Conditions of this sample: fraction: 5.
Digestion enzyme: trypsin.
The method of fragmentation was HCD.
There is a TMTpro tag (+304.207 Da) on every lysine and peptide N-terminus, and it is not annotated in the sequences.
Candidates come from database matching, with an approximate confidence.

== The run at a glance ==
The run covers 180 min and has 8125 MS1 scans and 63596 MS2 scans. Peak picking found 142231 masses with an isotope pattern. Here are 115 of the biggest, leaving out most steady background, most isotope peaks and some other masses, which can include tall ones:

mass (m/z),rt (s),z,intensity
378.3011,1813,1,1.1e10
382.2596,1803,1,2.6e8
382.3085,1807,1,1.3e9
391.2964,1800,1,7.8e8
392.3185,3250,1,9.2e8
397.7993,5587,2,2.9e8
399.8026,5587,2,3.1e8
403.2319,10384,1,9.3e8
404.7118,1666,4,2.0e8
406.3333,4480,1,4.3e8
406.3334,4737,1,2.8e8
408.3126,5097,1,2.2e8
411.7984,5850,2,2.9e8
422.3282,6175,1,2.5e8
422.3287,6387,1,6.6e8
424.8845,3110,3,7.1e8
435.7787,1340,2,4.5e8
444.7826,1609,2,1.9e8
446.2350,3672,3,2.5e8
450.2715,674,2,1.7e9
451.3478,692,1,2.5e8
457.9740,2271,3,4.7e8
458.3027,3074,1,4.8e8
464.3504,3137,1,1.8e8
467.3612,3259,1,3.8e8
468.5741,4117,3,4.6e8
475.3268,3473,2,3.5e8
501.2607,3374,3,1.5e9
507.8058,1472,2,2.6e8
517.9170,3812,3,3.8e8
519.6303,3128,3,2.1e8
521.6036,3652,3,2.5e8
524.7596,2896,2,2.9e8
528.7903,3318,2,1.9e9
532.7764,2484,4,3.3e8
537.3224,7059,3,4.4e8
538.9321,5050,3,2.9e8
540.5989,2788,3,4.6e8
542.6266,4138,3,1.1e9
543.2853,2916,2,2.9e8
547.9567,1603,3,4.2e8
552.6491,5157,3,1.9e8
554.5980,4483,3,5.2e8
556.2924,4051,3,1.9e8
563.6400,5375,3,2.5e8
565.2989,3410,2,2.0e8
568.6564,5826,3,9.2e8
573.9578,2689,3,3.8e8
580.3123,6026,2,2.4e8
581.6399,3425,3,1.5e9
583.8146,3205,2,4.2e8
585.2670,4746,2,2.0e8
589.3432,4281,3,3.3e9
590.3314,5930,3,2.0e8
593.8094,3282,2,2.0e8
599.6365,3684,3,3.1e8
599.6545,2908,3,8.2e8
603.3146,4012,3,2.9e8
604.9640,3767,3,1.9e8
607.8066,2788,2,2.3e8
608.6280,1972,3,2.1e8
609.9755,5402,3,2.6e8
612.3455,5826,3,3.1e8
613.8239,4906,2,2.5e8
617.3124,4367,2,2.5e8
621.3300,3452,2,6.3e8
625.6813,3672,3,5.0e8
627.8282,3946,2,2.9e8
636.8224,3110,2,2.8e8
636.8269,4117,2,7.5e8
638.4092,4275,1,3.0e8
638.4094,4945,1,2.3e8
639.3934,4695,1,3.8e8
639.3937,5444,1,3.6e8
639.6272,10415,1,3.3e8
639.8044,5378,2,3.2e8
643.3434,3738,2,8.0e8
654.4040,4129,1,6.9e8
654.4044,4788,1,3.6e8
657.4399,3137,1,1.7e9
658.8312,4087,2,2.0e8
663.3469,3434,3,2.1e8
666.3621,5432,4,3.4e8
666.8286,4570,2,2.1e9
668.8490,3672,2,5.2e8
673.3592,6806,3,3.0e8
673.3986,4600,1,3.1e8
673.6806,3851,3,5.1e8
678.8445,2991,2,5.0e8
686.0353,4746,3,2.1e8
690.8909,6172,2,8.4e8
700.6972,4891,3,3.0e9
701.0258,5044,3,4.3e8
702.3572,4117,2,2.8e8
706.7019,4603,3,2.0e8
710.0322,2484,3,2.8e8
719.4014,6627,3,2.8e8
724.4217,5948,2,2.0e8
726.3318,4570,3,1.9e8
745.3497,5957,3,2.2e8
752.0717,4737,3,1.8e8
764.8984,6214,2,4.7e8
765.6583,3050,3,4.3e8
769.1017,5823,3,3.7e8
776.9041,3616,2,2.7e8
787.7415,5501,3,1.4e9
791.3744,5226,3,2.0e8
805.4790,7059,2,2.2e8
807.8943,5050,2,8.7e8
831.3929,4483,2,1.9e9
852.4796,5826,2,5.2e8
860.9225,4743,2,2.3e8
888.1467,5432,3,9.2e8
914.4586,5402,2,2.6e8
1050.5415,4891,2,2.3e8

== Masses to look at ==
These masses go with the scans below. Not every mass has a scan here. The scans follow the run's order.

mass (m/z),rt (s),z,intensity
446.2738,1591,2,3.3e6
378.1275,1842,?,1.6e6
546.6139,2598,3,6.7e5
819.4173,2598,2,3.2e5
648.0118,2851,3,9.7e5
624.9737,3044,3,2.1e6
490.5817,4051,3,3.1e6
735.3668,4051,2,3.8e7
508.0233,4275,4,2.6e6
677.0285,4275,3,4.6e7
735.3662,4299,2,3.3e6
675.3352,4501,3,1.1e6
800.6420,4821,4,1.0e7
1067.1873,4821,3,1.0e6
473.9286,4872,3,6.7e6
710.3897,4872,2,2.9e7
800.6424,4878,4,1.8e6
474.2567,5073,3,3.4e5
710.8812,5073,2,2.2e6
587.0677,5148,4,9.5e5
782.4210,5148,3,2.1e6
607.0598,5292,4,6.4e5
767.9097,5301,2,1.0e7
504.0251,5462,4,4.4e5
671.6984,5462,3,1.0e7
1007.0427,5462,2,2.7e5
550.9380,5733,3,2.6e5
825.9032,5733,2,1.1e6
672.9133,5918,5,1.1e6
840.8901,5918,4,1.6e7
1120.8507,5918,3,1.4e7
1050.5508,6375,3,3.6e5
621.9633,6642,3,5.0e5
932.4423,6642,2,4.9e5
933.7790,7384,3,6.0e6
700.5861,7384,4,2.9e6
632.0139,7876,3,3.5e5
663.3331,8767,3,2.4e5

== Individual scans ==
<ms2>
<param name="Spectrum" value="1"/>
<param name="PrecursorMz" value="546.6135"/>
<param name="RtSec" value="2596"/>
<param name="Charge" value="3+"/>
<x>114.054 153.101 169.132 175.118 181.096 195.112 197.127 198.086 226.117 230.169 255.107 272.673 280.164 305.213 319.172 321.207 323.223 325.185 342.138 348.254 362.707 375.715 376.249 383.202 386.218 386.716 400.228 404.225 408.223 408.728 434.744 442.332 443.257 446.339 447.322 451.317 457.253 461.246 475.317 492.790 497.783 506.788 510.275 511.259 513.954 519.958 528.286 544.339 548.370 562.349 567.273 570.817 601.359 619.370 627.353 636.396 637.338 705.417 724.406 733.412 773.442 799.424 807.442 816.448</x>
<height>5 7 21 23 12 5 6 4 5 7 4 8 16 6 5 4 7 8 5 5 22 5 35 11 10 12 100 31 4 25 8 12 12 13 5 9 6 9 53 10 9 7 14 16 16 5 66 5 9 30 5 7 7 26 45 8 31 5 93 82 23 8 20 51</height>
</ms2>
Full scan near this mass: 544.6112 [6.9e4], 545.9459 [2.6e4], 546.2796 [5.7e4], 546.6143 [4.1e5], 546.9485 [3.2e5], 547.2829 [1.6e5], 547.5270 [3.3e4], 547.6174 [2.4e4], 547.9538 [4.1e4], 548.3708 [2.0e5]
ID: AVSGNT(+79.97)PVQPQR (confident)
Peak annotations: y3+ = 400.228, y6+ = 724.406, b5+ = 733.412, y4+ = 528.286, b2+ = 475.317, b6-H3PO4+ = 816.448, y5+ = 627.353, b1+ = 376.249, y7-H3PO4++ = 404.225, b3+ = 562.349, b4+ = 619.370, y1+ = 175.118, y6++ = 362.707, int(PV-CO) = 169.132, y7-H3PO4+ = 807.442, p-H3PO4+++ = 513.954, y4-NH3+ = 511.259, y4-H2O+ = 510.275, y3-NH3+ = 383.202, y8-H3PO4++ = 461.246, int(PVQ) = 325.185, b4-H2O+ = 601.359, tag ion = 305.213, int(PV) = 197.127, a2+ = 447.322, b3-H2O+ = 544.339, int(QP) = 226.117, a5+ = 705.417, a1+ = 348.254

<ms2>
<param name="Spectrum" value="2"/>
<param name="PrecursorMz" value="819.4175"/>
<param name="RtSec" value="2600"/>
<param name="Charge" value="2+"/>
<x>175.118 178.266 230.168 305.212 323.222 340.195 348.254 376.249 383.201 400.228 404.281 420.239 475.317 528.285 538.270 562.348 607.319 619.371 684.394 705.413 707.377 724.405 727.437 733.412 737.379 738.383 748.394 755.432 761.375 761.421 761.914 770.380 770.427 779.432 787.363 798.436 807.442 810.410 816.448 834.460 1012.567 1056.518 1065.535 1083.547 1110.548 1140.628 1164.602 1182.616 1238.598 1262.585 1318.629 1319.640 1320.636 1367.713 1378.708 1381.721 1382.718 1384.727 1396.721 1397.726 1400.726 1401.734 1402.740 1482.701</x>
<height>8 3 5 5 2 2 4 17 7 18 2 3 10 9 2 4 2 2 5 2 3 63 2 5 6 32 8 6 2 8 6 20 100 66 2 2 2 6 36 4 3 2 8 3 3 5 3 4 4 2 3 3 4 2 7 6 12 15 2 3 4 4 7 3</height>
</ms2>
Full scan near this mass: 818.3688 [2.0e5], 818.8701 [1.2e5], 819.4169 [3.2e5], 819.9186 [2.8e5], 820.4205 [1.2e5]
Same neutral mass as scan 1, at another charge and at about the same time. Recurring here: scan 1's b2+, b3+, b4+, b5+, y1+, y3+, y4+ and y6+.
ID: AVSGNT(+79.97)PVQPQR (confident)
Peak annotations: p-H3PO4++ = 770.427, y6+ = 724.405, b6-H3PO4+ = 816.448, y3+ = 400.228, b1+ = 376.249, b2+ = 475.317, y4+ = 528.285, y1+ = 175.118, y10-H3PO4+ = 1065.535, y3-NH3+ = 383.201, p-H2O++ = 810.410, b9-H3PO4+ = 1140.628, b5+ = 733.412, tag ion = 305.212, b3+ = 562.348, b10-NH3+ 2nd isotope = 1320.636, a1+ = 348.254, b9+ = 1238.598, b8+ = 1110.548, b10-NH3+ isotope = 1319.640, y6-NH3+ = 707.377, y11-H3PO4+ = 1164.602, b10-NH3+ = 1318.629, b8-H3PO4+ = 1012.567, y11+ = 1262.585, y7-H3PO4+ = 807.442, b4+ = 619.371, a5+ = 705.413

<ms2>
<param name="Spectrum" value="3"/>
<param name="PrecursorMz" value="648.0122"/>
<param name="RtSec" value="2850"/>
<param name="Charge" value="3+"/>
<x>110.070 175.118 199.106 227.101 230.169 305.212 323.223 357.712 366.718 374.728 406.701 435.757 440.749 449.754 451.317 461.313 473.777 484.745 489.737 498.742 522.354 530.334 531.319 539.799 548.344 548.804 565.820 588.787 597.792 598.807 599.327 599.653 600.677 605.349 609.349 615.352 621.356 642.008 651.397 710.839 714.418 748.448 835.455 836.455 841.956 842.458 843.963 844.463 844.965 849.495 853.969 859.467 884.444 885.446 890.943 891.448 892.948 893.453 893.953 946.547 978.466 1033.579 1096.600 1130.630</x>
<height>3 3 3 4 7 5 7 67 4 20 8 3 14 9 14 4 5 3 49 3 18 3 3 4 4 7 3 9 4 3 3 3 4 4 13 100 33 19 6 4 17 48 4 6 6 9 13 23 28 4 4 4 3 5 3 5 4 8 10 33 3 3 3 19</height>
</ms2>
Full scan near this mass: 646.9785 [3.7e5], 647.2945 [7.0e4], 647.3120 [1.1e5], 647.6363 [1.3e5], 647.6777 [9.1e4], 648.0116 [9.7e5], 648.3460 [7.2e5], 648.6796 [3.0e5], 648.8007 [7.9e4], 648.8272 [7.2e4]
ID: RSPS(+79.97)PSPTPEAK (confident)
Peak annotations: p-H3PO4+++ = 615.352, b4-H3PO4++ = 357.712, b6-H2O++ = 489.737, y4+ = 748.448, y6+ = 946.547, y4++ = 374.728, p-H2O+++ = 642.008, y8+ = 1130.630, y2+ = 522.354, b4-H3PO4+ = 714.418, y1+ = 451.317, b6-H3PO4++ = 449.754, b8-H2O++ = 588.787, b4++ = 406.701, b8-H3PO4++ = 548.804, y3+ = 651.397, y6++ = 473.777, tag ion = 305.212, b8++ = 597.792, b10++ = 710.839, y5+ = 849.495, int(PE) = 227.101, b1+ = 461.313, b2+ = 548.344, b6++ = 498.742, b2-H2O+ = 530.334, int(PT) = 199.106, y7+ = 1033.579, y8++ = 565.820, b8-H3PO4+ = 1096.600, b6-H2O+ = 978.466, b2-NH3+ = 531.319

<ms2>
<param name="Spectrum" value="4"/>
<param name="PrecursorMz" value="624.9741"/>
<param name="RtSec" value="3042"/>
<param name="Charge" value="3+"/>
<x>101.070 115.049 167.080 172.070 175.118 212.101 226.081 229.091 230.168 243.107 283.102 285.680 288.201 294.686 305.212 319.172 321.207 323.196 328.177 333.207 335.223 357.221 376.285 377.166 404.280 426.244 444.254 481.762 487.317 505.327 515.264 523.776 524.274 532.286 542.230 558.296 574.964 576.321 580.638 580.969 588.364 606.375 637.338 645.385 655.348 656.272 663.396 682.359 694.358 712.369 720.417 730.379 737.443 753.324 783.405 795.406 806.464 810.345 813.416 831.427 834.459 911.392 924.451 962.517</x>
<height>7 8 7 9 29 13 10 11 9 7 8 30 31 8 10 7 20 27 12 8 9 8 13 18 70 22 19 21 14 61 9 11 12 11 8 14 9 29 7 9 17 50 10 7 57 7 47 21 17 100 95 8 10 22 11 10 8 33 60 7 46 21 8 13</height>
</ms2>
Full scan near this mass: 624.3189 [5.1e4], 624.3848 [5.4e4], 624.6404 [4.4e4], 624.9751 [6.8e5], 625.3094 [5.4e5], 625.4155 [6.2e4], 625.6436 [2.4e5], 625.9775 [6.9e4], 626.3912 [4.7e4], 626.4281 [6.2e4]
ID: VTTGGNQTGPNSS(+79.97)IR (fairly confident); else VTTGGNQTGPNS(+79.97)SIR (doubtful)
The site of the modification is ambiguous.
Peak annotations, taking the likeliest candidate: y7-H3PO4+ = 712.369, b5+ = 720.417, b1+ = 404.280, b2+ = 505.327, y8-H3PO4+ = 813.416, y6-H3PO4+ = 655.348, b3+ = 606.375, b4+ = 663.396, b6+ = 834.459, y7+ = 810.345, y2+ = 288.201, y1+ = 175.118, y6+ = 753.324, y8+ = 911.392, y4-H3PO4+ = 444.254, y6++ = 377.166, b3-H2O+ = 588.364, b2-H2O+ = 487.317, y5-H3PO4+ = 558.296, b7+ = 962.517, a1+ = 376.285, int(PN) = 212.101, y6-H3PO4++ = 328.177, int(GGN) = 229.091, tag ion = 305.212, int(GN) = 172.070, y4+ = 542.230, y3-H3PO4+ = 357.221, int(GG) = 115.049, a6+ = 806.464, immonium Q = 101.070, b4-H2O+ = 645.385, y5+ = 656.272, int(NQ) = 243.107

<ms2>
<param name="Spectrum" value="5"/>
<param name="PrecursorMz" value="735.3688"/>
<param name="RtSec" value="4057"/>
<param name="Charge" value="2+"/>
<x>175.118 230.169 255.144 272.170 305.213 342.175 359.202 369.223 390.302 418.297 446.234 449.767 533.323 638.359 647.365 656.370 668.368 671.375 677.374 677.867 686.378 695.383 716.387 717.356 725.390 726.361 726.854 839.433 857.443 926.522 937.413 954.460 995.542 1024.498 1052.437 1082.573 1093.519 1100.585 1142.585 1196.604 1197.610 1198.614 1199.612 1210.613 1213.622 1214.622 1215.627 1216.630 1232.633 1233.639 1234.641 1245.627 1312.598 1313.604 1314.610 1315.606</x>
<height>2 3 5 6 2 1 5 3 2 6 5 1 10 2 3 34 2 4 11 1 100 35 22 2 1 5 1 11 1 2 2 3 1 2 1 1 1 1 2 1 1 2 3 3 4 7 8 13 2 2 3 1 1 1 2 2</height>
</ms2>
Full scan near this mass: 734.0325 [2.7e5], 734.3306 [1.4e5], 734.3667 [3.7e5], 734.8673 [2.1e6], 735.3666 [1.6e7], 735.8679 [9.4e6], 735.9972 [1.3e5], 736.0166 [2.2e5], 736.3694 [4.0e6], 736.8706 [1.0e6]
ID: LDNS(+79.97)PISSPR (confident)
Peak annotations: p-H3PO4++ = 686.378, y6+ = 656.370, b4-H3PO4+ = 716.387, y8-H3PO4+ = 839.433, b2+ = 533.323, b1+ = 418.297, y2+ = 272.170, y4+ = 446.234, y3+ = 359.202, y2-NH3+ = 255.144, p-H2O++ = 726.361, b3+ = 647.365, y9-H3PO4+ = 954.460, a1+ = 390.302, y8+ = 937.413, y1+ = 175.118, tag ion = 305.213, y6-H2O+ = 638.359, b6+ = 1024.498, b6-H3PO4+ = 926.522, y7-H3PO4+ = 725.390, b7-H2O+ = 1093.519, b8-H3PO4+ = 1100.585, p-NH3++ = 726.854, y3-NH3+ = 342.175, y9+ = 1052.437

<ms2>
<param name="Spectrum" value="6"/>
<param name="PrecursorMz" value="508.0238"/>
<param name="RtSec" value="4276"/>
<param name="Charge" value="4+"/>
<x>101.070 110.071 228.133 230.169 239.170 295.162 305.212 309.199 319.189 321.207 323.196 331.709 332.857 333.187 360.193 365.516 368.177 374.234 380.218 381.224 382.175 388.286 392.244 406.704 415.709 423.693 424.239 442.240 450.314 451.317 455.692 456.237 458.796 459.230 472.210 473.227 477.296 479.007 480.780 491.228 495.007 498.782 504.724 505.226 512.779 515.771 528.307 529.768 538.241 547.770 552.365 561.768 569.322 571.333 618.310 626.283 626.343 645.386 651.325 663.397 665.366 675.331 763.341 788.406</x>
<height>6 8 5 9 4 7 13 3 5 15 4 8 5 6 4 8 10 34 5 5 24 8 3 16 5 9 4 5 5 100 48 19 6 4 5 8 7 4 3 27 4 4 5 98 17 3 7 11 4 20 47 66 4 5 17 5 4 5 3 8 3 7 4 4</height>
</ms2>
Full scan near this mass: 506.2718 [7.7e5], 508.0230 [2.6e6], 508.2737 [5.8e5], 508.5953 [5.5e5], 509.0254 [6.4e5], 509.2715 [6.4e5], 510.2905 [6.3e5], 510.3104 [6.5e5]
ID: S(+79.97)PGHM(+15.99)VILNQTK (confident)
Peak annotations: y1+ = 451.317, b6++ = 505.226, b7++ = 561.768, b5++ = 455.692, y2+ = 552.365, b4++ = 382.175, b6-H3PO4++ = 456.237, b8++ = 618.310, b7-H3PO4++ = 512.779, b5-H3PO4++ = 406.704, tag ion = 305.212, y3-NH3+ = 663.397, immonium H = 110.071, y3-H2O++ = 331.709, b3-H3PO4+ = 528.307, b9++ = 675.331, b4-H3PO4++ = 333.187, immonium Q = 101.070, b3+ = 626.283, int(LN) = 228.133, b1+ = 472.210, int(PGHM(+15.99)V) = 538.241, b9-H3PO4++ = 626.343, b4+ = 763.341, int(M(+15.99)VI) = 360.193, b8-H3PO4++ = 569.322, int(PGHM(+15.99)VI) = 651.325, b4-H3PO4+ = 665.366

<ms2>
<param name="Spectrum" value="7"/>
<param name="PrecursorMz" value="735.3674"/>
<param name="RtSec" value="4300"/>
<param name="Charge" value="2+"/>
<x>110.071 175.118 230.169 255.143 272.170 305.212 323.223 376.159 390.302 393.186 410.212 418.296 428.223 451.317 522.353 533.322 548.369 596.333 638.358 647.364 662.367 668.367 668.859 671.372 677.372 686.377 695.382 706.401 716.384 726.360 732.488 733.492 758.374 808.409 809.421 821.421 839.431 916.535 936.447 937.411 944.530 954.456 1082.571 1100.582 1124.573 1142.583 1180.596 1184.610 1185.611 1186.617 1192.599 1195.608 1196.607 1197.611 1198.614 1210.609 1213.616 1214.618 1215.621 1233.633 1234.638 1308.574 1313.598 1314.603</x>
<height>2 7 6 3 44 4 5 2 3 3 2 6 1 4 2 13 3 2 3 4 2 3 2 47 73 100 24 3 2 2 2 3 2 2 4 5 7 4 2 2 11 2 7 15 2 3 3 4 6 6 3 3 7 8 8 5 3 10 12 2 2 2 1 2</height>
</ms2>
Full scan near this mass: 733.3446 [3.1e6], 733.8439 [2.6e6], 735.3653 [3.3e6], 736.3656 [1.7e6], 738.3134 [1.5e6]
Same precursor as scan 5, but 4 min later. A modification may sit on another residue here, which would move the fragments between the two sites. Recurring here: that scan's b1+, b2+, b3+, y1+, y2+ and y8+.
ID: LDNSPISS(+79.97)PR (fairly confident)
Peak annotations: p-H3PO4++ = 686.377, y2+ = 272.170, b8-H3PO4+ = 1100.582, b2+ = 533.322, b6+ = 944.530, y1+ = 175.118, y8-H3PO4+ = 839.431, b1+ = 418.296, b3+ = 647.364, tag ion = 305.212, a6+ = 916.535, y2-NH3+ = 255.143, a1+ = 390.302, y6-H3PO4+ = 638.358, b4-H2O+ = 716.384, y9-H3PO4+ = 954.456, p-H2O++ = 726.360, y8+ = 937.411, y4-H3PO4+ = 428.223

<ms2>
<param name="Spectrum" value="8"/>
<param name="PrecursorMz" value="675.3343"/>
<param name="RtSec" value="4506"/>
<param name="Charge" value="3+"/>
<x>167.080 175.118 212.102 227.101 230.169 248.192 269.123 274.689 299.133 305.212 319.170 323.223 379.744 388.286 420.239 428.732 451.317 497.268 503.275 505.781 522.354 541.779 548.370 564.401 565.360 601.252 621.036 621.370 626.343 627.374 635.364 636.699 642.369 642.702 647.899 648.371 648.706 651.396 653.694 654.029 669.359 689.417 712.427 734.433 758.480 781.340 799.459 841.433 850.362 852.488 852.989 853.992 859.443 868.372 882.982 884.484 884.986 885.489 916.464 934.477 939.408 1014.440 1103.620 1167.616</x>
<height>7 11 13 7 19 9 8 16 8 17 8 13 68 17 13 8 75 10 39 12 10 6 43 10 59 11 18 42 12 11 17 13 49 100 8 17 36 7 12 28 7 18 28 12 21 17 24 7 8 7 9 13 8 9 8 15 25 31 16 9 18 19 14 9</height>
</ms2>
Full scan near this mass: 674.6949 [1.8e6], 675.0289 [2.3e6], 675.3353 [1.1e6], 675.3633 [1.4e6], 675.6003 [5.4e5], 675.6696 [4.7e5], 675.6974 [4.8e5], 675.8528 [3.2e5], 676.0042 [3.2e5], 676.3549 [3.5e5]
ID: DT(+79.97)PTSAGPNSFNK (confident)
Peak annotations: y1+ = 451.317, y2+ = 565.360, b2-H3PO4+ = 503.275, y3+ = 712.427, y4+ = 799.459, b7+ = 1014.440, b6-H2O+ = 939.408, tag ion = 305.212, b4-H2O+ = 781.340, b7-H3PO4+ = 916.464, b1+ = 420.239, y6++ = 505.781, b2+ = 601.252, y6-NH3++ = 497.268, b5-H2O+ = 868.372, int(PNS) = 299.133, int(GPN) = 269.123, b6-H3PO4+ = 859.443

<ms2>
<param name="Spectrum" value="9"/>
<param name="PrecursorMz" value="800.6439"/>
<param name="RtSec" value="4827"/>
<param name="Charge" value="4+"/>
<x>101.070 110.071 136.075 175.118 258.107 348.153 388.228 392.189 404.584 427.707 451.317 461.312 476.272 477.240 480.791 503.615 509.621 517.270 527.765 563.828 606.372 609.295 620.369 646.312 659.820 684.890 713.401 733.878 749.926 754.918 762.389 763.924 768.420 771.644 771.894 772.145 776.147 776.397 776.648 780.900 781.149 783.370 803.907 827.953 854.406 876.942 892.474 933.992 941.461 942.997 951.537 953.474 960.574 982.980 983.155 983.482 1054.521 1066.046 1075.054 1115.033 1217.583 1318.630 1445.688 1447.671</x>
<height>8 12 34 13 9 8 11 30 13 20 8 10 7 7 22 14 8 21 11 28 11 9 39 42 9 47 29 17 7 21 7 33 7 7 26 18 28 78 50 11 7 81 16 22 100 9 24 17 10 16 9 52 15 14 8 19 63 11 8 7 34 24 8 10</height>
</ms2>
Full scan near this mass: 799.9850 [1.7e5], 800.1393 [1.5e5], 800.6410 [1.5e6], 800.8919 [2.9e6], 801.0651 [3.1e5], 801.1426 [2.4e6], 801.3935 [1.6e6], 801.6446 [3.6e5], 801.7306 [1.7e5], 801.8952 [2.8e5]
ID: RPLTTSPS(+79.97)LEGTQETYTVAHEENVR (fairly confident)
Peak annotations: y7+ = 854.406, y6+ = 783.370, p-H3PO4++++ isotope = 776.397, y9+ = 1054.521, y8+ = 953.474, p-H3PO4++++ 2nd isotope = 776.648, b10-H3PO4++ = 684.890, y5+ = 646.312, b9-H3PO4++ = 620.369, immonium Y = 136.075, y10+ = 1217.583, b12-H3PO4++ = 763.924, y6++ = 392.189, b11-H3PO4++ = 713.401, b8-H3PO4++ = 563.828, p-H3PO4++++ = 776.147, b14-H3PO4++ = 892.474, y11+ = 1318.630, b13-H3PO4++ = 827.953, b6++ = 480.791, y4+ = 517.270, y7++ = 427.707, b15-H2O++ isotope = 983.482, b10++ = 733.878, b15-H3PO4++ = 942.997, b12-H2O++ = 803.907, b6+ = 960.574, b15-H2O++ = 982.980, y1+ = 175.118, immonium H = 110.071, y9++ = 527.765, y3+ = 388.228, b1+ = 461.312, y12+ = 1447.671, b14++ = 941.461, b13++ = 876.942, int(QE) = 258.107, y10++ = 609.295, y11++ = 659.820, b17-H3PO4++ = 1075.054, immonium Q = 101.070, b11++ = 762.389, y8++ = 477.240, b17-H2O++ = 1115.033

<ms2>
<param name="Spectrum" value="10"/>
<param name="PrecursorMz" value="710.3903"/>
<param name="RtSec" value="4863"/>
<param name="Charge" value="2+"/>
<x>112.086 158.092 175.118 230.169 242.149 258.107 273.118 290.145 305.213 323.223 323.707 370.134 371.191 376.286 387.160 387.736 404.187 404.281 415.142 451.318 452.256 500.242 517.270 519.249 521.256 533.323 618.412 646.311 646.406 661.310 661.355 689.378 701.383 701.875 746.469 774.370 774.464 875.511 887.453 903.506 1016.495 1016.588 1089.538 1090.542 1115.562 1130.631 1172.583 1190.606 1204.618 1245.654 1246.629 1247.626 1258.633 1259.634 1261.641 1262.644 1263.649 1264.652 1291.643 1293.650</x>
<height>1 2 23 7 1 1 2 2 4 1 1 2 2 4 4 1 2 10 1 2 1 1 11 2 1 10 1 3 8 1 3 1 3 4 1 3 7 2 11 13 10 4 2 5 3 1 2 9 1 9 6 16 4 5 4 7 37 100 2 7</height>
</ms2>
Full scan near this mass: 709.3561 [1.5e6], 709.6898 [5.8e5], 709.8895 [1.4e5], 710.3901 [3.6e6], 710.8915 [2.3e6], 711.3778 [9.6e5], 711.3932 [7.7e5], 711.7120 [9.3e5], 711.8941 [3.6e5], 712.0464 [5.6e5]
ID: VELQELNDR (confident)
Peak annotations: y1+ = 175.118, b5+ = 903.506, y4+ = 517.270, y7+ = 887.453, b2+ = 533.323, y8+ = 1016.495, b1+ = 404.281, b8+ = 1245.654, b3+ = 646.406, b4+ = 774.464, a1+ = 376.286, tag ion = 305.213, p-NH3++ = 701.875, b6+ = 1016.588, y3-NH3+ = 387.160, y6+ = 774.370, y5+ = 646.311, p-H2O++ = 701.383, y2-NH3+ = 273.118, y1-NH3+ = 158.092, y2+ = 290.145, a5+ = 875.511, y3+ = 404.187, int(ELQ) = 371.191, immonium R-NH3 = 112.086, b7+ = 1130.631, y4-NH3+ = 500.242, a3+ = 618.412, a4+ = 746.469

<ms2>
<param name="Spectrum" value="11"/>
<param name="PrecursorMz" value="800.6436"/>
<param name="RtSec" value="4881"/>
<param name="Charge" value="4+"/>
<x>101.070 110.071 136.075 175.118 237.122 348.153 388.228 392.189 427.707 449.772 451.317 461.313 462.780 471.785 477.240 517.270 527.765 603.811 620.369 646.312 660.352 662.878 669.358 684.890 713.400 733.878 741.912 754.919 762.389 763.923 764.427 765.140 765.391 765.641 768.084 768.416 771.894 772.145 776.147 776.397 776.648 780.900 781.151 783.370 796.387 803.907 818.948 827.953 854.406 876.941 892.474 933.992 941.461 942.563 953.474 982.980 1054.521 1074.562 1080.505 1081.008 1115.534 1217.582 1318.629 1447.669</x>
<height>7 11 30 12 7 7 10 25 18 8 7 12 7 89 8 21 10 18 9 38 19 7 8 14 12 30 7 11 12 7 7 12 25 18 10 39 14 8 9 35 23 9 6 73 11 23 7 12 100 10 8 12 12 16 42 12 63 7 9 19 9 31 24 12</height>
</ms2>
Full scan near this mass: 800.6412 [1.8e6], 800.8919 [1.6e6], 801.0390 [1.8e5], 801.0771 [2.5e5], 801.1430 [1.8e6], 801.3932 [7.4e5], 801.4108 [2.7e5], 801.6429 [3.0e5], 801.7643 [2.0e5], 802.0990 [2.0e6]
Same precursor as scan 9. A modification may sit on another residue here, which would move the fragments between the two sites. The peaks in common include scan 9's y7++, y8+, y8++, y9+, y9++, y10+, y11+ and y12+.
ID: RPLTTS(+79.97)PSLEGTQETYTVAHEENVR (leaning); else RPLTT(+79.97)SPSLEGTQETYTVAHEENVR (doubtful); else RPLT(+79.97)TSPSLEGTQETYTVAHEENVR (doubtful)
The site of the modification is ambiguous.
Peak annotations, taking the likeliest candidate: y7+ = 854.406, b6-H3PO4++ = 471.785, y6+ = 783.370, y9+ = 1054.521, y8+ = 953.474, y5+ = 646.312, y10+ = 1217.582, b10++ = 733.878, immonium Y = 136.075, y6++ = 392.189, y11+ = 1318.629, b12-H2O++ = 803.907, y4+ = 517.270, b9-H2O++ = 660.352, y19++ isotope = 1081.008, y7++ = 427.707, b8-H2O++ = 603.811, b6-H3PO4+ = 942.563, b10-H3PO4++ = 684.890, b13-H3PO4++ = 827.953, b14++ = 941.461, y12+ = 1447.669, b11++ = 762.389, y1+ = 175.118, b1+ = 461.313, b15-H2O++ = 982.980, b11-H3PO4++ = 713.400, immonium H = 110.071, p-NH3++++ = 796.387, b13++ = 876.941, y3+ = 388.228, y9++ = 527.765, y19++ = 1080.505, p-H3PO4++++ = 776.147, b9-H3PO4++ = 620.369, b17-NH3++ = 1115.534, b9++ = 669.358, b14-H3PO4++ = 892.474, y8++ = 477.240, b12-H3PO4++ isotope = 764.427, immonium Q = 101.070, b12-H3PO4++ = 763.923

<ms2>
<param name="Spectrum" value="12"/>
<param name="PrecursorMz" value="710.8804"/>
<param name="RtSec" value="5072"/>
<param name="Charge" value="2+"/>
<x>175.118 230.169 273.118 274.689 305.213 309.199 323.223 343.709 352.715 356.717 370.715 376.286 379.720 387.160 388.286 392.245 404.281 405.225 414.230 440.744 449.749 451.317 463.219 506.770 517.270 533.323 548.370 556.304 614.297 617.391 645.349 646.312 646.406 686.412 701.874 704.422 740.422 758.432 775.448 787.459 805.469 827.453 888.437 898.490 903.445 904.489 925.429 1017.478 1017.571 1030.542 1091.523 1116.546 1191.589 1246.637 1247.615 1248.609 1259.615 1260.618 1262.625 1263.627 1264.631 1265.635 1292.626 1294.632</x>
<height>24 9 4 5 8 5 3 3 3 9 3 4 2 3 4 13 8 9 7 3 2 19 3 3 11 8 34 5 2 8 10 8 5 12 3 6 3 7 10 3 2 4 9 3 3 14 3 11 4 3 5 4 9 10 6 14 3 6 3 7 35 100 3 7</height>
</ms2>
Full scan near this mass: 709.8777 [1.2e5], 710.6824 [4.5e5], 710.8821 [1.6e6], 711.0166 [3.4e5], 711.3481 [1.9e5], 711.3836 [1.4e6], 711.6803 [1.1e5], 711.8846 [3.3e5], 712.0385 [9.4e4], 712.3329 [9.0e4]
Compared with scan 10, this peptide measures about 0.98 Da heavier. Shared peaks include that scan's b1+, b2+, b3+, y1+, y4+ and y5+. Moved by the same mass: scan 10's b4+ to 775.448, b5+ to 904.489, b6+ to 1017.571, b8+ to 1246.637, y7+ to 888.437.
ID: VELQ(+0.98)ELNDR (confident)
Peak annotations: y1+ = 175.118, b5+ = 904.489, y8+ = 1017.478, y4+ = 517.270, b4+ = 775.448, b8+ = 1246.637, y7+ = 888.437, y5+ = 646.312, b1+ = 404.281, b2+ = 533.323, tag ion = 305.213, b3+ = 646.406, b6+ = 1017.571, a1+ = 376.286, y2-NH3+ = 273.118, y3-NH3+ = 387.160, p-H2O++ = 701.874

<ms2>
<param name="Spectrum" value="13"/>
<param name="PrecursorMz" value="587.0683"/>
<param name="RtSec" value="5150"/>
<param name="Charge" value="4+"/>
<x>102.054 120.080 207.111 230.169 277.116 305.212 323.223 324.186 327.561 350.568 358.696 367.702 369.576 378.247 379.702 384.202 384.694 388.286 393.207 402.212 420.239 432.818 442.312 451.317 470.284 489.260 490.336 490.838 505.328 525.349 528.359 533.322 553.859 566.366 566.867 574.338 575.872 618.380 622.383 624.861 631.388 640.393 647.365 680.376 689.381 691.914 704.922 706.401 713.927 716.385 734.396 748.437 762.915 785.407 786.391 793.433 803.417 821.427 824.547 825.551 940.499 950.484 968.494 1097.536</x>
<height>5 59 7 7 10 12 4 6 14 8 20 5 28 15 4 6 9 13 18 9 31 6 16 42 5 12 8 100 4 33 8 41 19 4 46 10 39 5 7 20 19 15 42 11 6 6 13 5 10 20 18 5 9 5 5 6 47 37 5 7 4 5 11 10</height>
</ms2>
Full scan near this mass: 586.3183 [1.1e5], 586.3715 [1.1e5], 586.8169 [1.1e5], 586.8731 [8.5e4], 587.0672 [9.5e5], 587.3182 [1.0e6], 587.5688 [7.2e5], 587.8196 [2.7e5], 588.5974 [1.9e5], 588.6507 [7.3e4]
ID: DLNSSFETS(+79.97)PKK (confident)
Peak annotations: y3++ = 490.838, immonium F = 120.080, b5-H2O+ = 803.417, y1+ = 451.317, b3+ = 647.365, b2+ = 533.322, y5-H3PO4++ = 575.872, b5+ = 821.427, y4-H3PO4++ = 525.349, b1+ = 420.239, b4-H2O+ = 716.385, y5++ = 624.861, b4+ = 734.396, y2++ = 442.312, y6-H3PO4++ = 640.393, y3+++ = 327.561, tag ion = 305.212, y6-H2O++ = 680.376, b6+ = 968.494, y4++ = 574.338, b7+ = 1097.536, y7-H3PO4++ = 713.927, int(FE) = 277.116, y7++ = 762.915, a5+ = 793.433, y6++ = 689.381, b6-H2O+ = 950.484, a4+ = 706.401, immonium E = 102.054, a2+ = 505.328, a6+ = 940.499

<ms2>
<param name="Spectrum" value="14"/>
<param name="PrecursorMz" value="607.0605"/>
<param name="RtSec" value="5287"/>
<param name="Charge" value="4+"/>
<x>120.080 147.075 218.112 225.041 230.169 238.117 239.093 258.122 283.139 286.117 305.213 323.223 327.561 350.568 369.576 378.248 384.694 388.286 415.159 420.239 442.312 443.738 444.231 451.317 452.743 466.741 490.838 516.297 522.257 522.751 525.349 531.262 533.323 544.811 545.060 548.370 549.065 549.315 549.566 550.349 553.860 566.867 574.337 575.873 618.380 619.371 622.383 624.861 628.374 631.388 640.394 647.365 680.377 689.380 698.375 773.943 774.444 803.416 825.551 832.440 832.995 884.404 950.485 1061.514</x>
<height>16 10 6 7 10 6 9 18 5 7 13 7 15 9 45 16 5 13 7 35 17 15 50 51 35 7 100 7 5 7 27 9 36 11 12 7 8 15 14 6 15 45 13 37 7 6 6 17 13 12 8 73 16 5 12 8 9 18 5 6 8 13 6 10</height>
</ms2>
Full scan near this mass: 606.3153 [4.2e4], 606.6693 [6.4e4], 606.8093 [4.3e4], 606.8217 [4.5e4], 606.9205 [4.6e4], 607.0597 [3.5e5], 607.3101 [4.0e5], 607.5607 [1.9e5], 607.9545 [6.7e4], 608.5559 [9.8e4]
Against scan 13, the neutral mass is about 79.97 Da heavier. Recurring here: that scan's b3+, y1+, y2++, y3++, y3+++, y4++, y5++ and y6++.
ID: DLNSS(+79.97)FETS(+79.97)PKK (tentative); else DLNS(+79.97)SFETS(+79.97)PKK (tentative)
The site of the modification is ambiguous.
Peak annotations, taking the likeliest candidate: y3++ = 490.838, b3+ = 647.365, y1+ = 451.317, y5-H3PO4++ = 575.873, b2+ = 533.323, b1+ = 420.239, y4-H3PO4++ = 525.349, b5-H3PO4+ = 803.416, y5++ = 624.861, y2++ = 442.312, immonium F = 120.080, y6-H2O++ = 680.377, y3+++ = 327.561, tag ion = 305.213, y4++ = 574.337, y6-H3PO4++ = 640.394, a3+ = 619.371, b6-H3PO4+ = 950.485, y6++ = 689.380

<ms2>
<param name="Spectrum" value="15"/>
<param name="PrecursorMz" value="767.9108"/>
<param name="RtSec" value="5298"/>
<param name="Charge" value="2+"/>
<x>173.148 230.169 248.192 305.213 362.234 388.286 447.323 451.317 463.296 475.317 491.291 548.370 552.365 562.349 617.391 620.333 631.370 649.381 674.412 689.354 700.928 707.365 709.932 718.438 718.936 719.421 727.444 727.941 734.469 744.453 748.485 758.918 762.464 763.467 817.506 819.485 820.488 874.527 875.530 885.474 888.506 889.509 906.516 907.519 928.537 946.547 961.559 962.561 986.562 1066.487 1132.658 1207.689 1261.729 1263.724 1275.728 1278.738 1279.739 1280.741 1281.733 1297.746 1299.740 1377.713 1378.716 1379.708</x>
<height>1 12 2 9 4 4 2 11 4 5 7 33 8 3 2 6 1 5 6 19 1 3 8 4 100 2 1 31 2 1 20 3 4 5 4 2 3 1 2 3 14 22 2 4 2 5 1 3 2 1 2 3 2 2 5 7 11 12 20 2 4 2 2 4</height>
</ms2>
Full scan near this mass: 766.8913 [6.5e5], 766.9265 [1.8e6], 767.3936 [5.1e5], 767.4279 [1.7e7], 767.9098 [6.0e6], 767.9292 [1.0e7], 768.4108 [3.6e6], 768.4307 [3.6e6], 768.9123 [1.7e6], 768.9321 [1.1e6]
ID: M(+15.99)PAS(+79.97)PSLK (doubtful); else EWVT(+79.97)SPK (doubtful)
More than one sequence is compatible with the scan.
Peak annotations, taking the likeliest candidate: p-H3PO4++ = 718.936, y4+ = 748.485, b4-H3PO4+ = 689.354, y1+ = 451.317, tag ion = 305.213, b3+ = 620.333, y5-H3PO4+ = 817.506, p-H2O++ = 758.918, b7-H2O+ = 1066.487

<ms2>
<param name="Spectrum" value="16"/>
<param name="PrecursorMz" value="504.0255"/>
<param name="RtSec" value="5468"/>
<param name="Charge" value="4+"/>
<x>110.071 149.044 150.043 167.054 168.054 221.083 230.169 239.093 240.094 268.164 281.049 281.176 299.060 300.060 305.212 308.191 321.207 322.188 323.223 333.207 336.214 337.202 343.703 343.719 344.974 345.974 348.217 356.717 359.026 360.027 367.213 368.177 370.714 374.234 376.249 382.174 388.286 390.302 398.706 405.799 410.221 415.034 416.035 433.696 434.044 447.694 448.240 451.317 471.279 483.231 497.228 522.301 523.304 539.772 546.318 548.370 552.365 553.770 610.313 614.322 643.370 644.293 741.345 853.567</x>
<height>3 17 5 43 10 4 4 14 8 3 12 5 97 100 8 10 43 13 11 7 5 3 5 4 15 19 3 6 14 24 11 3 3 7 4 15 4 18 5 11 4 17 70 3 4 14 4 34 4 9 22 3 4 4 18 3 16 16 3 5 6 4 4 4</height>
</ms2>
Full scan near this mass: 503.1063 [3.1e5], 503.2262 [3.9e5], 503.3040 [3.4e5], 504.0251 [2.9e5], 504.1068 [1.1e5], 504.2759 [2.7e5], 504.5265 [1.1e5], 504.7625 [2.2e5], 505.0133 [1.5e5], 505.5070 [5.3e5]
Against scan 6, this peptide measures about 15.99 Da lighter. Recurring here: that scan's b4++, y1+ and y2+. Shifted by that mass, divided by the ion's charge: scan 6's b5++ to 447.694, b6++ to 497.228, b7++ to 553.770, b8++ to 610.313.
ID: S(+79.97)PGHMVILNQTK (fairly confident)
Peak annotations: y1+ = 451.317, b6++ = 497.228, y2+ = 552.365, b7++ = 553.770, b4++ = 382.174, b5++ = 447.694, tag ion = 305.212, b5-H3PO4++ = 398.706, b6-H3PO4++ = 448.240, immonium H = 110.071, b8++ = 610.313

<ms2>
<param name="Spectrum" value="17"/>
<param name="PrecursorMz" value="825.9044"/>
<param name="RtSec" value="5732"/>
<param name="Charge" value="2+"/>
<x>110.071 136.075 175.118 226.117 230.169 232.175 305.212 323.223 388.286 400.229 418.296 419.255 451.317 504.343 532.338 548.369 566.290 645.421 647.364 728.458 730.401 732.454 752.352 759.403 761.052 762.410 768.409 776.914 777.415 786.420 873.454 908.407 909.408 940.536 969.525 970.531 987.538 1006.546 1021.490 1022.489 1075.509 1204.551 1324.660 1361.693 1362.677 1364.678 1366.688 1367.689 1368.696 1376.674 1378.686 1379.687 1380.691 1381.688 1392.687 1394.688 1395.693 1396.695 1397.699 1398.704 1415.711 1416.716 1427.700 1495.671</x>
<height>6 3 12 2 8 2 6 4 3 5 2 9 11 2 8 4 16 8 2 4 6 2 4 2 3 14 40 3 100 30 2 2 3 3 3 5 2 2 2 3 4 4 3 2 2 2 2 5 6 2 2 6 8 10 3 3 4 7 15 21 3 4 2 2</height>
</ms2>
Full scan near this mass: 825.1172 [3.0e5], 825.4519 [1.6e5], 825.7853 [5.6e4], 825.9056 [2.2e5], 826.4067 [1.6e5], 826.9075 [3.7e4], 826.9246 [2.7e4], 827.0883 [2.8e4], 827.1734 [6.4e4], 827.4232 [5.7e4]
ID: NILSS(+79.97)ADYVER (fairly confident)
Peak annotations: y4+ = 566.290, y1+ = 175.118, b1+ = 419.255, b3+ = 645.421, b2+ = 532.338, tag ion = 305.212, y6+ = 752.352, p-H3PO4++ = 776.914, immonium Y = 136.075, a2+ = 504.343, b4+ = 732.454, b7-H3PO4+ = 987.538, y9-H3PO4+ = 1021.490, y8-H3PO4+ = 908.407

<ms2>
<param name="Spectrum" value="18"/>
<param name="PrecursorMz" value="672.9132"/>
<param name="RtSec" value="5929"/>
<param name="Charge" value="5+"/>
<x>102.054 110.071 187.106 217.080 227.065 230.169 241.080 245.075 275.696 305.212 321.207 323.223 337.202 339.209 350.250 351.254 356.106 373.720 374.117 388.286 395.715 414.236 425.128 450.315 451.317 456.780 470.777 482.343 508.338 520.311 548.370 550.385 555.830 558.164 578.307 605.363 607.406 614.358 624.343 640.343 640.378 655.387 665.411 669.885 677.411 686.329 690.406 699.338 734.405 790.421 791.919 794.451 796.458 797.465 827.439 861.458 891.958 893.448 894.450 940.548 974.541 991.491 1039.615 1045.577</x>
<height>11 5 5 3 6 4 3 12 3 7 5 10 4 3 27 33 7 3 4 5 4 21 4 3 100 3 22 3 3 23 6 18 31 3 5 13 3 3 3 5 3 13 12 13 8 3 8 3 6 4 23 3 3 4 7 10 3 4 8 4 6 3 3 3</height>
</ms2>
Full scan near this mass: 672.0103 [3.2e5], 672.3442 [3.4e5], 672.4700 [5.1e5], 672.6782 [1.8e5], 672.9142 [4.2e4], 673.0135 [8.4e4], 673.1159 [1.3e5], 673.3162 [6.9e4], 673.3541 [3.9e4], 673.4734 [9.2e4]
ID: ISGQHLVAVEEDAES(+79.97)EDEDEEDVK (confident)
Peak annotations: y1+ = 451.317, b8++ = 555.830, b12++ = 791.919, b7++ = 520.311, b6++ = 470.777, b5++ = 414.236, y2+ = 550.385, b9++ = 605.363, b10++ = 669.885, int(ED) = 245.075, y3+ = 665.411, immonium E = 102.054, b4+ = 690.406, b13++ = 827.439, tag ion = 305.212, int(EED-H2O) = 356.106, int(ED-H2O) = 227.065, b11++ = 734.405, immonium H = 110.071, int(EED) = 374.117, b6+ = 940.548, b7+ = 1039.615, y4+ = 794.451, int(ED-CO) = 217.080, b14++ = 891.958, y2++ = 275.696

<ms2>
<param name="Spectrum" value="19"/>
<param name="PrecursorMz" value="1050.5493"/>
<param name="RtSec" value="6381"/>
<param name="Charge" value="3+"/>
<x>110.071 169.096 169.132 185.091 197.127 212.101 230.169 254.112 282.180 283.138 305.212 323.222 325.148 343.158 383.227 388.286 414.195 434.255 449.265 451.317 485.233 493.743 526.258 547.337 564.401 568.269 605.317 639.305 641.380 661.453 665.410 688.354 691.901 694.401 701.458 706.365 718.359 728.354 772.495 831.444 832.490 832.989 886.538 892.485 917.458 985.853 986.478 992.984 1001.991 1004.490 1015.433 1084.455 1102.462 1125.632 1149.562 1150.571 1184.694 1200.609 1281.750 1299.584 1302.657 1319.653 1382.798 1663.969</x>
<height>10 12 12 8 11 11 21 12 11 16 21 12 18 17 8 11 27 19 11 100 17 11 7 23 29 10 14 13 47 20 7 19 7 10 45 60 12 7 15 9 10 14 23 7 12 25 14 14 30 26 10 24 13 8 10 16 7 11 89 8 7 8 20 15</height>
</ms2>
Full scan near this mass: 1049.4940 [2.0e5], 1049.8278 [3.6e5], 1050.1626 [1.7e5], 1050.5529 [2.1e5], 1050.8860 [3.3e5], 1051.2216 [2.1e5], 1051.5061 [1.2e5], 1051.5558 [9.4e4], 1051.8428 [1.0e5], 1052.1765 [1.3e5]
ID: GSSST(+79.97)PNSPVTSPALTPGQINAHLK (tentative); else GSSS(+79.97)TPNSPVTSPALTPGQINAHLK (doubtful); else GSS(+79.97)STPNSPVTSPALTPGQINAHLK (doubtful)
The site of the modification is ambiguous.
Peak annotations, taking the likeliest candidate: y1+ = 451.317, y9+ = 1281.750, b5-H3PO4+ = 706.365, y9++ = 641.380, y3+ = 701.458, y2+ = 564.401, b8-H3PO4+ = 1004.490, b8-H2O+ = 1084.455, y5+ = 886.538, tag ion = 305.212, y10+ = 1382.798, int(PGQ) = 283.138, y4+ = 772.495, y13+ = 1663.969, b4-H2O+ = 605.317, y13++ isotope = 832.989, b8+ = 1102.462, int(PA) = 169.096, b7-H3PO4+ = 917.458, int(PV-CO) = 169.132, b2+ = 449.265, int(PAL) = 282.180, int(PV) = 197.127, int(PN) = 212.101, b10-H3PO4+ = 1200.609, immonium H = 110.071, y13++ = 832.490, b7+ = 1015.433, int(PALT) = 383.227, int(SP) = 185.091, y8+ = 1184.694, y10++ = 691.901

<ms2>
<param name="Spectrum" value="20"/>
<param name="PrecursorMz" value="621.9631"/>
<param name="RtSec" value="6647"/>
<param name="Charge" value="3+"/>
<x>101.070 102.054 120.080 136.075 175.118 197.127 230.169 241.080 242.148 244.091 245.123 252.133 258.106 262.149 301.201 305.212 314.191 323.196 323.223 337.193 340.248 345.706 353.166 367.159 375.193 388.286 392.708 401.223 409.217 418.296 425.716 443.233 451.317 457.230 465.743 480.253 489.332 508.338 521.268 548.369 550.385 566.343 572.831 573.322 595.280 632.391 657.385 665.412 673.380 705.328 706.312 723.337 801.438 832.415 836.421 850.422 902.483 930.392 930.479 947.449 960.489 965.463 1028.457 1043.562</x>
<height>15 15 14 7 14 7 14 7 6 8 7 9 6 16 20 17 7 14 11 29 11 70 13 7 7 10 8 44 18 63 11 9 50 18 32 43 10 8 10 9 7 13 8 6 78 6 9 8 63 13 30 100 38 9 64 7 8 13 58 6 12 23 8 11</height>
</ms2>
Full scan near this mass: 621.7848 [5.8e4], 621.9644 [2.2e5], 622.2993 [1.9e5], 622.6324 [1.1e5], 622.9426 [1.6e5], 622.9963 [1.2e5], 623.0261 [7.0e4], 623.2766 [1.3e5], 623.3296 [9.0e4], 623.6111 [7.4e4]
ID: LAS(+79.97)DQELQDAFSR (confident)
Peak annotations: y6+ = 723.337, y5+ = 595.280, y7+ = 836.421, b1+ = 418.296, b4-H3PO4+ = 673.380, b6-H3PO4+ = 930.479, y4+ = 480.253, b5-H3PO4+ = 801.438, y6-NH3+ = 706.312, y8+ = 965.463, y3+ = 409.217, tag ion = 305.212, y2+ = 262.149, immonium E = 102.054, immonium Q = 101.070, immonium F = 120.080, y1+ = 175.118, y6-H2O+ = 705.328, y6-H2O++ = 353.166, b7-H3PO4+ = 1043.562, b2+ = 489.332, b6+ = 1028.457, int(DQ) = 244.091, y2-NH3+ = 245.123, int(QE) = 258.106, int(LQ) = 242.148, y8-H2O+ = 947.449

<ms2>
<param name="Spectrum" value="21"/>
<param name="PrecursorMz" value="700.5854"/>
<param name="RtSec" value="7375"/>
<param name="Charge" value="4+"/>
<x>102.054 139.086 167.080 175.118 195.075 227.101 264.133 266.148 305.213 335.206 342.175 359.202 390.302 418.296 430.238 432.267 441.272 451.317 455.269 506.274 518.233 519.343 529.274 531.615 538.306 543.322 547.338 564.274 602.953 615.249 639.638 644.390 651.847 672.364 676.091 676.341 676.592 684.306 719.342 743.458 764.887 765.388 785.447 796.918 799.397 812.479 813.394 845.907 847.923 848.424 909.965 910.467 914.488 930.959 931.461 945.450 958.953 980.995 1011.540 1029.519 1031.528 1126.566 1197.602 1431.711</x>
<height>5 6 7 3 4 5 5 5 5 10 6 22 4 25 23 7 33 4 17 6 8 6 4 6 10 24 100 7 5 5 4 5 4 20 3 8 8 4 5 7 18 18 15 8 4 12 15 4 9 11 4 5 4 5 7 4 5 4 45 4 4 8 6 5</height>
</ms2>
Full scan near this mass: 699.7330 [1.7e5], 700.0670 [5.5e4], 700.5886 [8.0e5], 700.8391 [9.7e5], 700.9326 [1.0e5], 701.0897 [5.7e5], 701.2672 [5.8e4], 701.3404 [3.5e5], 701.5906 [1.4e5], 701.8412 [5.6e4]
ID: LEPVS(+79.97)PPS(+79.97)PPHADPELELAPSR (confident)
Peak annotations: b2+ = 547.338, y9+ = 1011.540, b1+ = 418.296, y5+ = 543.322, y4+ = 430.238, y3+ = 359.202, y6+ = 672.364, y14++ isotope = 765.388, y14++ = 764.887, y7+ = 785.447, b5-H3PO4+ = 812.479, y16-H3PO4++ isotope = 848.424, y16-H3PO4++ = 847.923, p-H3PO4++++ isotope = 676.341, y10+ = 1126.566, int(PPHAD) = 518.233, p-H3PO4++++ 2nd isotope = 676.592, b4+ = 743.458, y9++ = 506.274, y11+ = 1197.602, a2+ = 519.343, y3-NH3+ = 342.175, tag ion = 305.213, immonium E = 102.054, b15-H3PO4++ = 958.953, y13+ = 1431.711, int(EP) = 227.101, b3+ = 644.390, b13-H3PO4++ = 845.907, a1+ = 390.302, y8+ = 914.488, y15-H3PO4++ = 799.397, y1+ = 175.118, p-H3PO4++++ = 676.091

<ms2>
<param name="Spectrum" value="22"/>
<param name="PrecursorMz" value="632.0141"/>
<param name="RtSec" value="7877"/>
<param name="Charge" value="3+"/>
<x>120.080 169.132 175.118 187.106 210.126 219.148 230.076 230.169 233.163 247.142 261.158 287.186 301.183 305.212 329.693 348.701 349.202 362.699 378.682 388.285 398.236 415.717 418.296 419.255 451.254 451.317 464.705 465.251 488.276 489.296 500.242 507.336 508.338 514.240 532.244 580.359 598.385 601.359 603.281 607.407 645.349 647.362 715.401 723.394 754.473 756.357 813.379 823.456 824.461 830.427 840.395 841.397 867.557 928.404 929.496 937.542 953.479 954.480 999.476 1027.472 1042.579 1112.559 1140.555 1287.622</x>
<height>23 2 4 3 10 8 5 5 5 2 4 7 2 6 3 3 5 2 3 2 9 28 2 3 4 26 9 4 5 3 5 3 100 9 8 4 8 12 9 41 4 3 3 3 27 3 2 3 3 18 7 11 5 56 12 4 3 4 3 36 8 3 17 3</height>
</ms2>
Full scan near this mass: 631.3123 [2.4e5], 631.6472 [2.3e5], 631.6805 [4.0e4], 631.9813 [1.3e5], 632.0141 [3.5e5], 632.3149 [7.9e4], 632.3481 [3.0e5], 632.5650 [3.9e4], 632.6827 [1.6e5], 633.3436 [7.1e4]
ID: NS(+79.97)LGGDVLFVGK (confident)
Peak annotations: y2+ = 508.338, b6+ = 928.404, y3+ = 607.407, b7+ = 1027.472, y4+ = 754.473, y1+ = 451.317, immonium F = 120.080, b6-H3PO4+ = 830.427, b8+ = 1140.555, b3-H3PO4+ = 601.359, b7-H3PO4+ = 929.496, b8-H3PO4+ = 1042.579, int(FV-CO) = 219.148, tag ion = 305.212, int(GGD) = 230.076, int(LF-CO) = 233.163, y5+ = 867.557, b2-H3PO4+ = 488.276, int(LF) = 261.158, a8+ = 1112.559, b4+ = 756.357, b5-H3PO4+ = 715.401, b1+ = 419.255, a7+ = 999.476, b9+ = 1287.622, int(FV) = 247.142, b5+ = 813.379

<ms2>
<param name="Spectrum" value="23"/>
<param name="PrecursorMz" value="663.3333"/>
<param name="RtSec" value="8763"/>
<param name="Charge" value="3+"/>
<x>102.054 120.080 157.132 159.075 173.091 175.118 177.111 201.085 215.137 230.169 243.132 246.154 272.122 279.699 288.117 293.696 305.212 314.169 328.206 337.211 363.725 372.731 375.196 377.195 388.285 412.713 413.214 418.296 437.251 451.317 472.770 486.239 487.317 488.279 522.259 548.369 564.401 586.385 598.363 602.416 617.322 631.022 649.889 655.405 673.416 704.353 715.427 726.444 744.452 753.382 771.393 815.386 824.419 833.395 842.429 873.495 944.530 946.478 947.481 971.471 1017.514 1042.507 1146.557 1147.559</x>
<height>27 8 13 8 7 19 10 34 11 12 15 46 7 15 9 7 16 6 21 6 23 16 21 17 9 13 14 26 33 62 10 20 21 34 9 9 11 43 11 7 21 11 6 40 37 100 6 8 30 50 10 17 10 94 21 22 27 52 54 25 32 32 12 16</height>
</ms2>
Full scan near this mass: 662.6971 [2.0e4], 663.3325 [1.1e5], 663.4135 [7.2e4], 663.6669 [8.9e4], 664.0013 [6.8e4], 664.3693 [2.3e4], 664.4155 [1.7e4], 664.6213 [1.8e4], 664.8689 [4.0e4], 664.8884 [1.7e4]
ID: LS(+79.97)VSAEALESELEAR (confident)
Peak annotations: y6+ = 704.353, y7+ = 833.395, y8+ isotope = 947.481, y8+ = 946.478, b4-H2O+ = 753.382, y2+ = 246.154, b3-H3PO4+ = 586.385, b4-H3PO4+ = 673.416, y4+ = 488.279, int(AE) = 201.085, y9+ = 1017.514, b7+ = 1042.507, b5-H3PO4+ = 744.452, b7-H3PO4+ = 944.530, immonium E = 102.054, b1+ = 418.296, b6+ = 971.471, b6-H3PO4+ = 873.495, b2-H3PO4+ = 487.317, b5+ = 842.429, y5+ = 617.322, y3+ = 375.196, y1+ = 175.118, y7-H2O+ = 815.386, y10+ isotope = 1147.559, tag ion = 305.212, int(LE) = 243.132, y10+ = 1146.557, int(LE-CO) = 215.137, b5-H2O+ = 824.419, b4+ = 771.393, int(SAE) = 288.117, int(SA) = 159.075, int(AEA) = 272.122, int(AE-CO) = 173.091, int(EAL) = 314.169

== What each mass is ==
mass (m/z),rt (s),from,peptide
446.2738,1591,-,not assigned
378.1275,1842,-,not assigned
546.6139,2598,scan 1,AVSGNT(+79.97)PVQPQR
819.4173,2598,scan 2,AVSGNT(+79.97)PVQPQR
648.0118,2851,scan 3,RSPS(+79.97)PSPTPEAK
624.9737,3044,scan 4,VTTGGNQTGPNSS(+79.97)IR (site uncertain)
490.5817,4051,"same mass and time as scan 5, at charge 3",LDNS(+79.97)PISSPR
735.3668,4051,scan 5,LDNS(+79.97)PISSPR
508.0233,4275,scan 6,S(+79.97)PGHM(+15.99)VILNQTK
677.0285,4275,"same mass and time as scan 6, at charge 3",S(+79.97)PGHM(+15.99)VILNQTK
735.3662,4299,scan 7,LDNSPISS(+79.97)PR
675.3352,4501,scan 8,DT(+79.97)PTSAGPNSFNK
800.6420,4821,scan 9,RPLTTSPS(+79.97)LEGTQETYTVAHEENVR
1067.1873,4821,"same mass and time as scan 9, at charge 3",RPLTTSPS(+79.97)LEGTQETYTVAHEENVR
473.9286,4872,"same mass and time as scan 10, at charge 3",VELQELNDR
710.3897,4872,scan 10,VELQELNDR
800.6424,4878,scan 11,RPLTTS(+79.97)PSLEGTQETYTVAHEENVR (site uncertain)
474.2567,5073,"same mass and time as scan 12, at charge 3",VELQ(+0.98)ELNDR
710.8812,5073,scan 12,VELQ(+0.98)ELNDR
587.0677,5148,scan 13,DLNSSFETS(+79.97)PKK
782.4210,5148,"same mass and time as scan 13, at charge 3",DLNSSFETS(+79.97)PKK
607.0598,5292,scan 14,DLNSS(+79.97)FETS(+79.97)PKK (site uncertain)
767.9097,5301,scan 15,M(+15.99)PAS(+79.97)PSLK (only a guess)
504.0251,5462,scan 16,S(+79.97)PGHMVILNQTK
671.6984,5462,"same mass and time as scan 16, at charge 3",S(+79.97)PGHMVILNQTK
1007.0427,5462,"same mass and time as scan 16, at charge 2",S(+79.97)PGHMVILNQTK
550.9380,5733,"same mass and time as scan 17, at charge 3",NILSS(+79.97)ADYVER
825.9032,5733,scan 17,NILSS(+79.97)ADYVER
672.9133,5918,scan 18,ISGQHLVAVEEDAES(+79.97)EDEDEEDVK
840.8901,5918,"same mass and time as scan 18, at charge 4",ISGQHLVAVEEDAES(+79.97)EDEDEEDVK
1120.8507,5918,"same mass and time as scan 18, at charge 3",ISGQHLVAVEEDAES(+79.97)EDEDEEDVK
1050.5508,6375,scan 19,GSSST(+79.97)PNSPVTSPALTPGQINAHLK (site uncertain)
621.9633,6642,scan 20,LAS(+79.97)DQELQDAFSR
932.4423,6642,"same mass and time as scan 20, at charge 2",LAS(+79.97)DQELQDAFSR
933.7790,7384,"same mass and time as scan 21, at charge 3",LEPVS(+79.97)PPS(+79.97)PPHADPELELAPSR
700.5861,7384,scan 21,LEPVS(+79.97)PPS(+79.97)PPHADPELELAPSR
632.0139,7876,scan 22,NS(+79.97)LGGDVLFVGK
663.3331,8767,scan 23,LS(+79.97)VSAEALESELEAR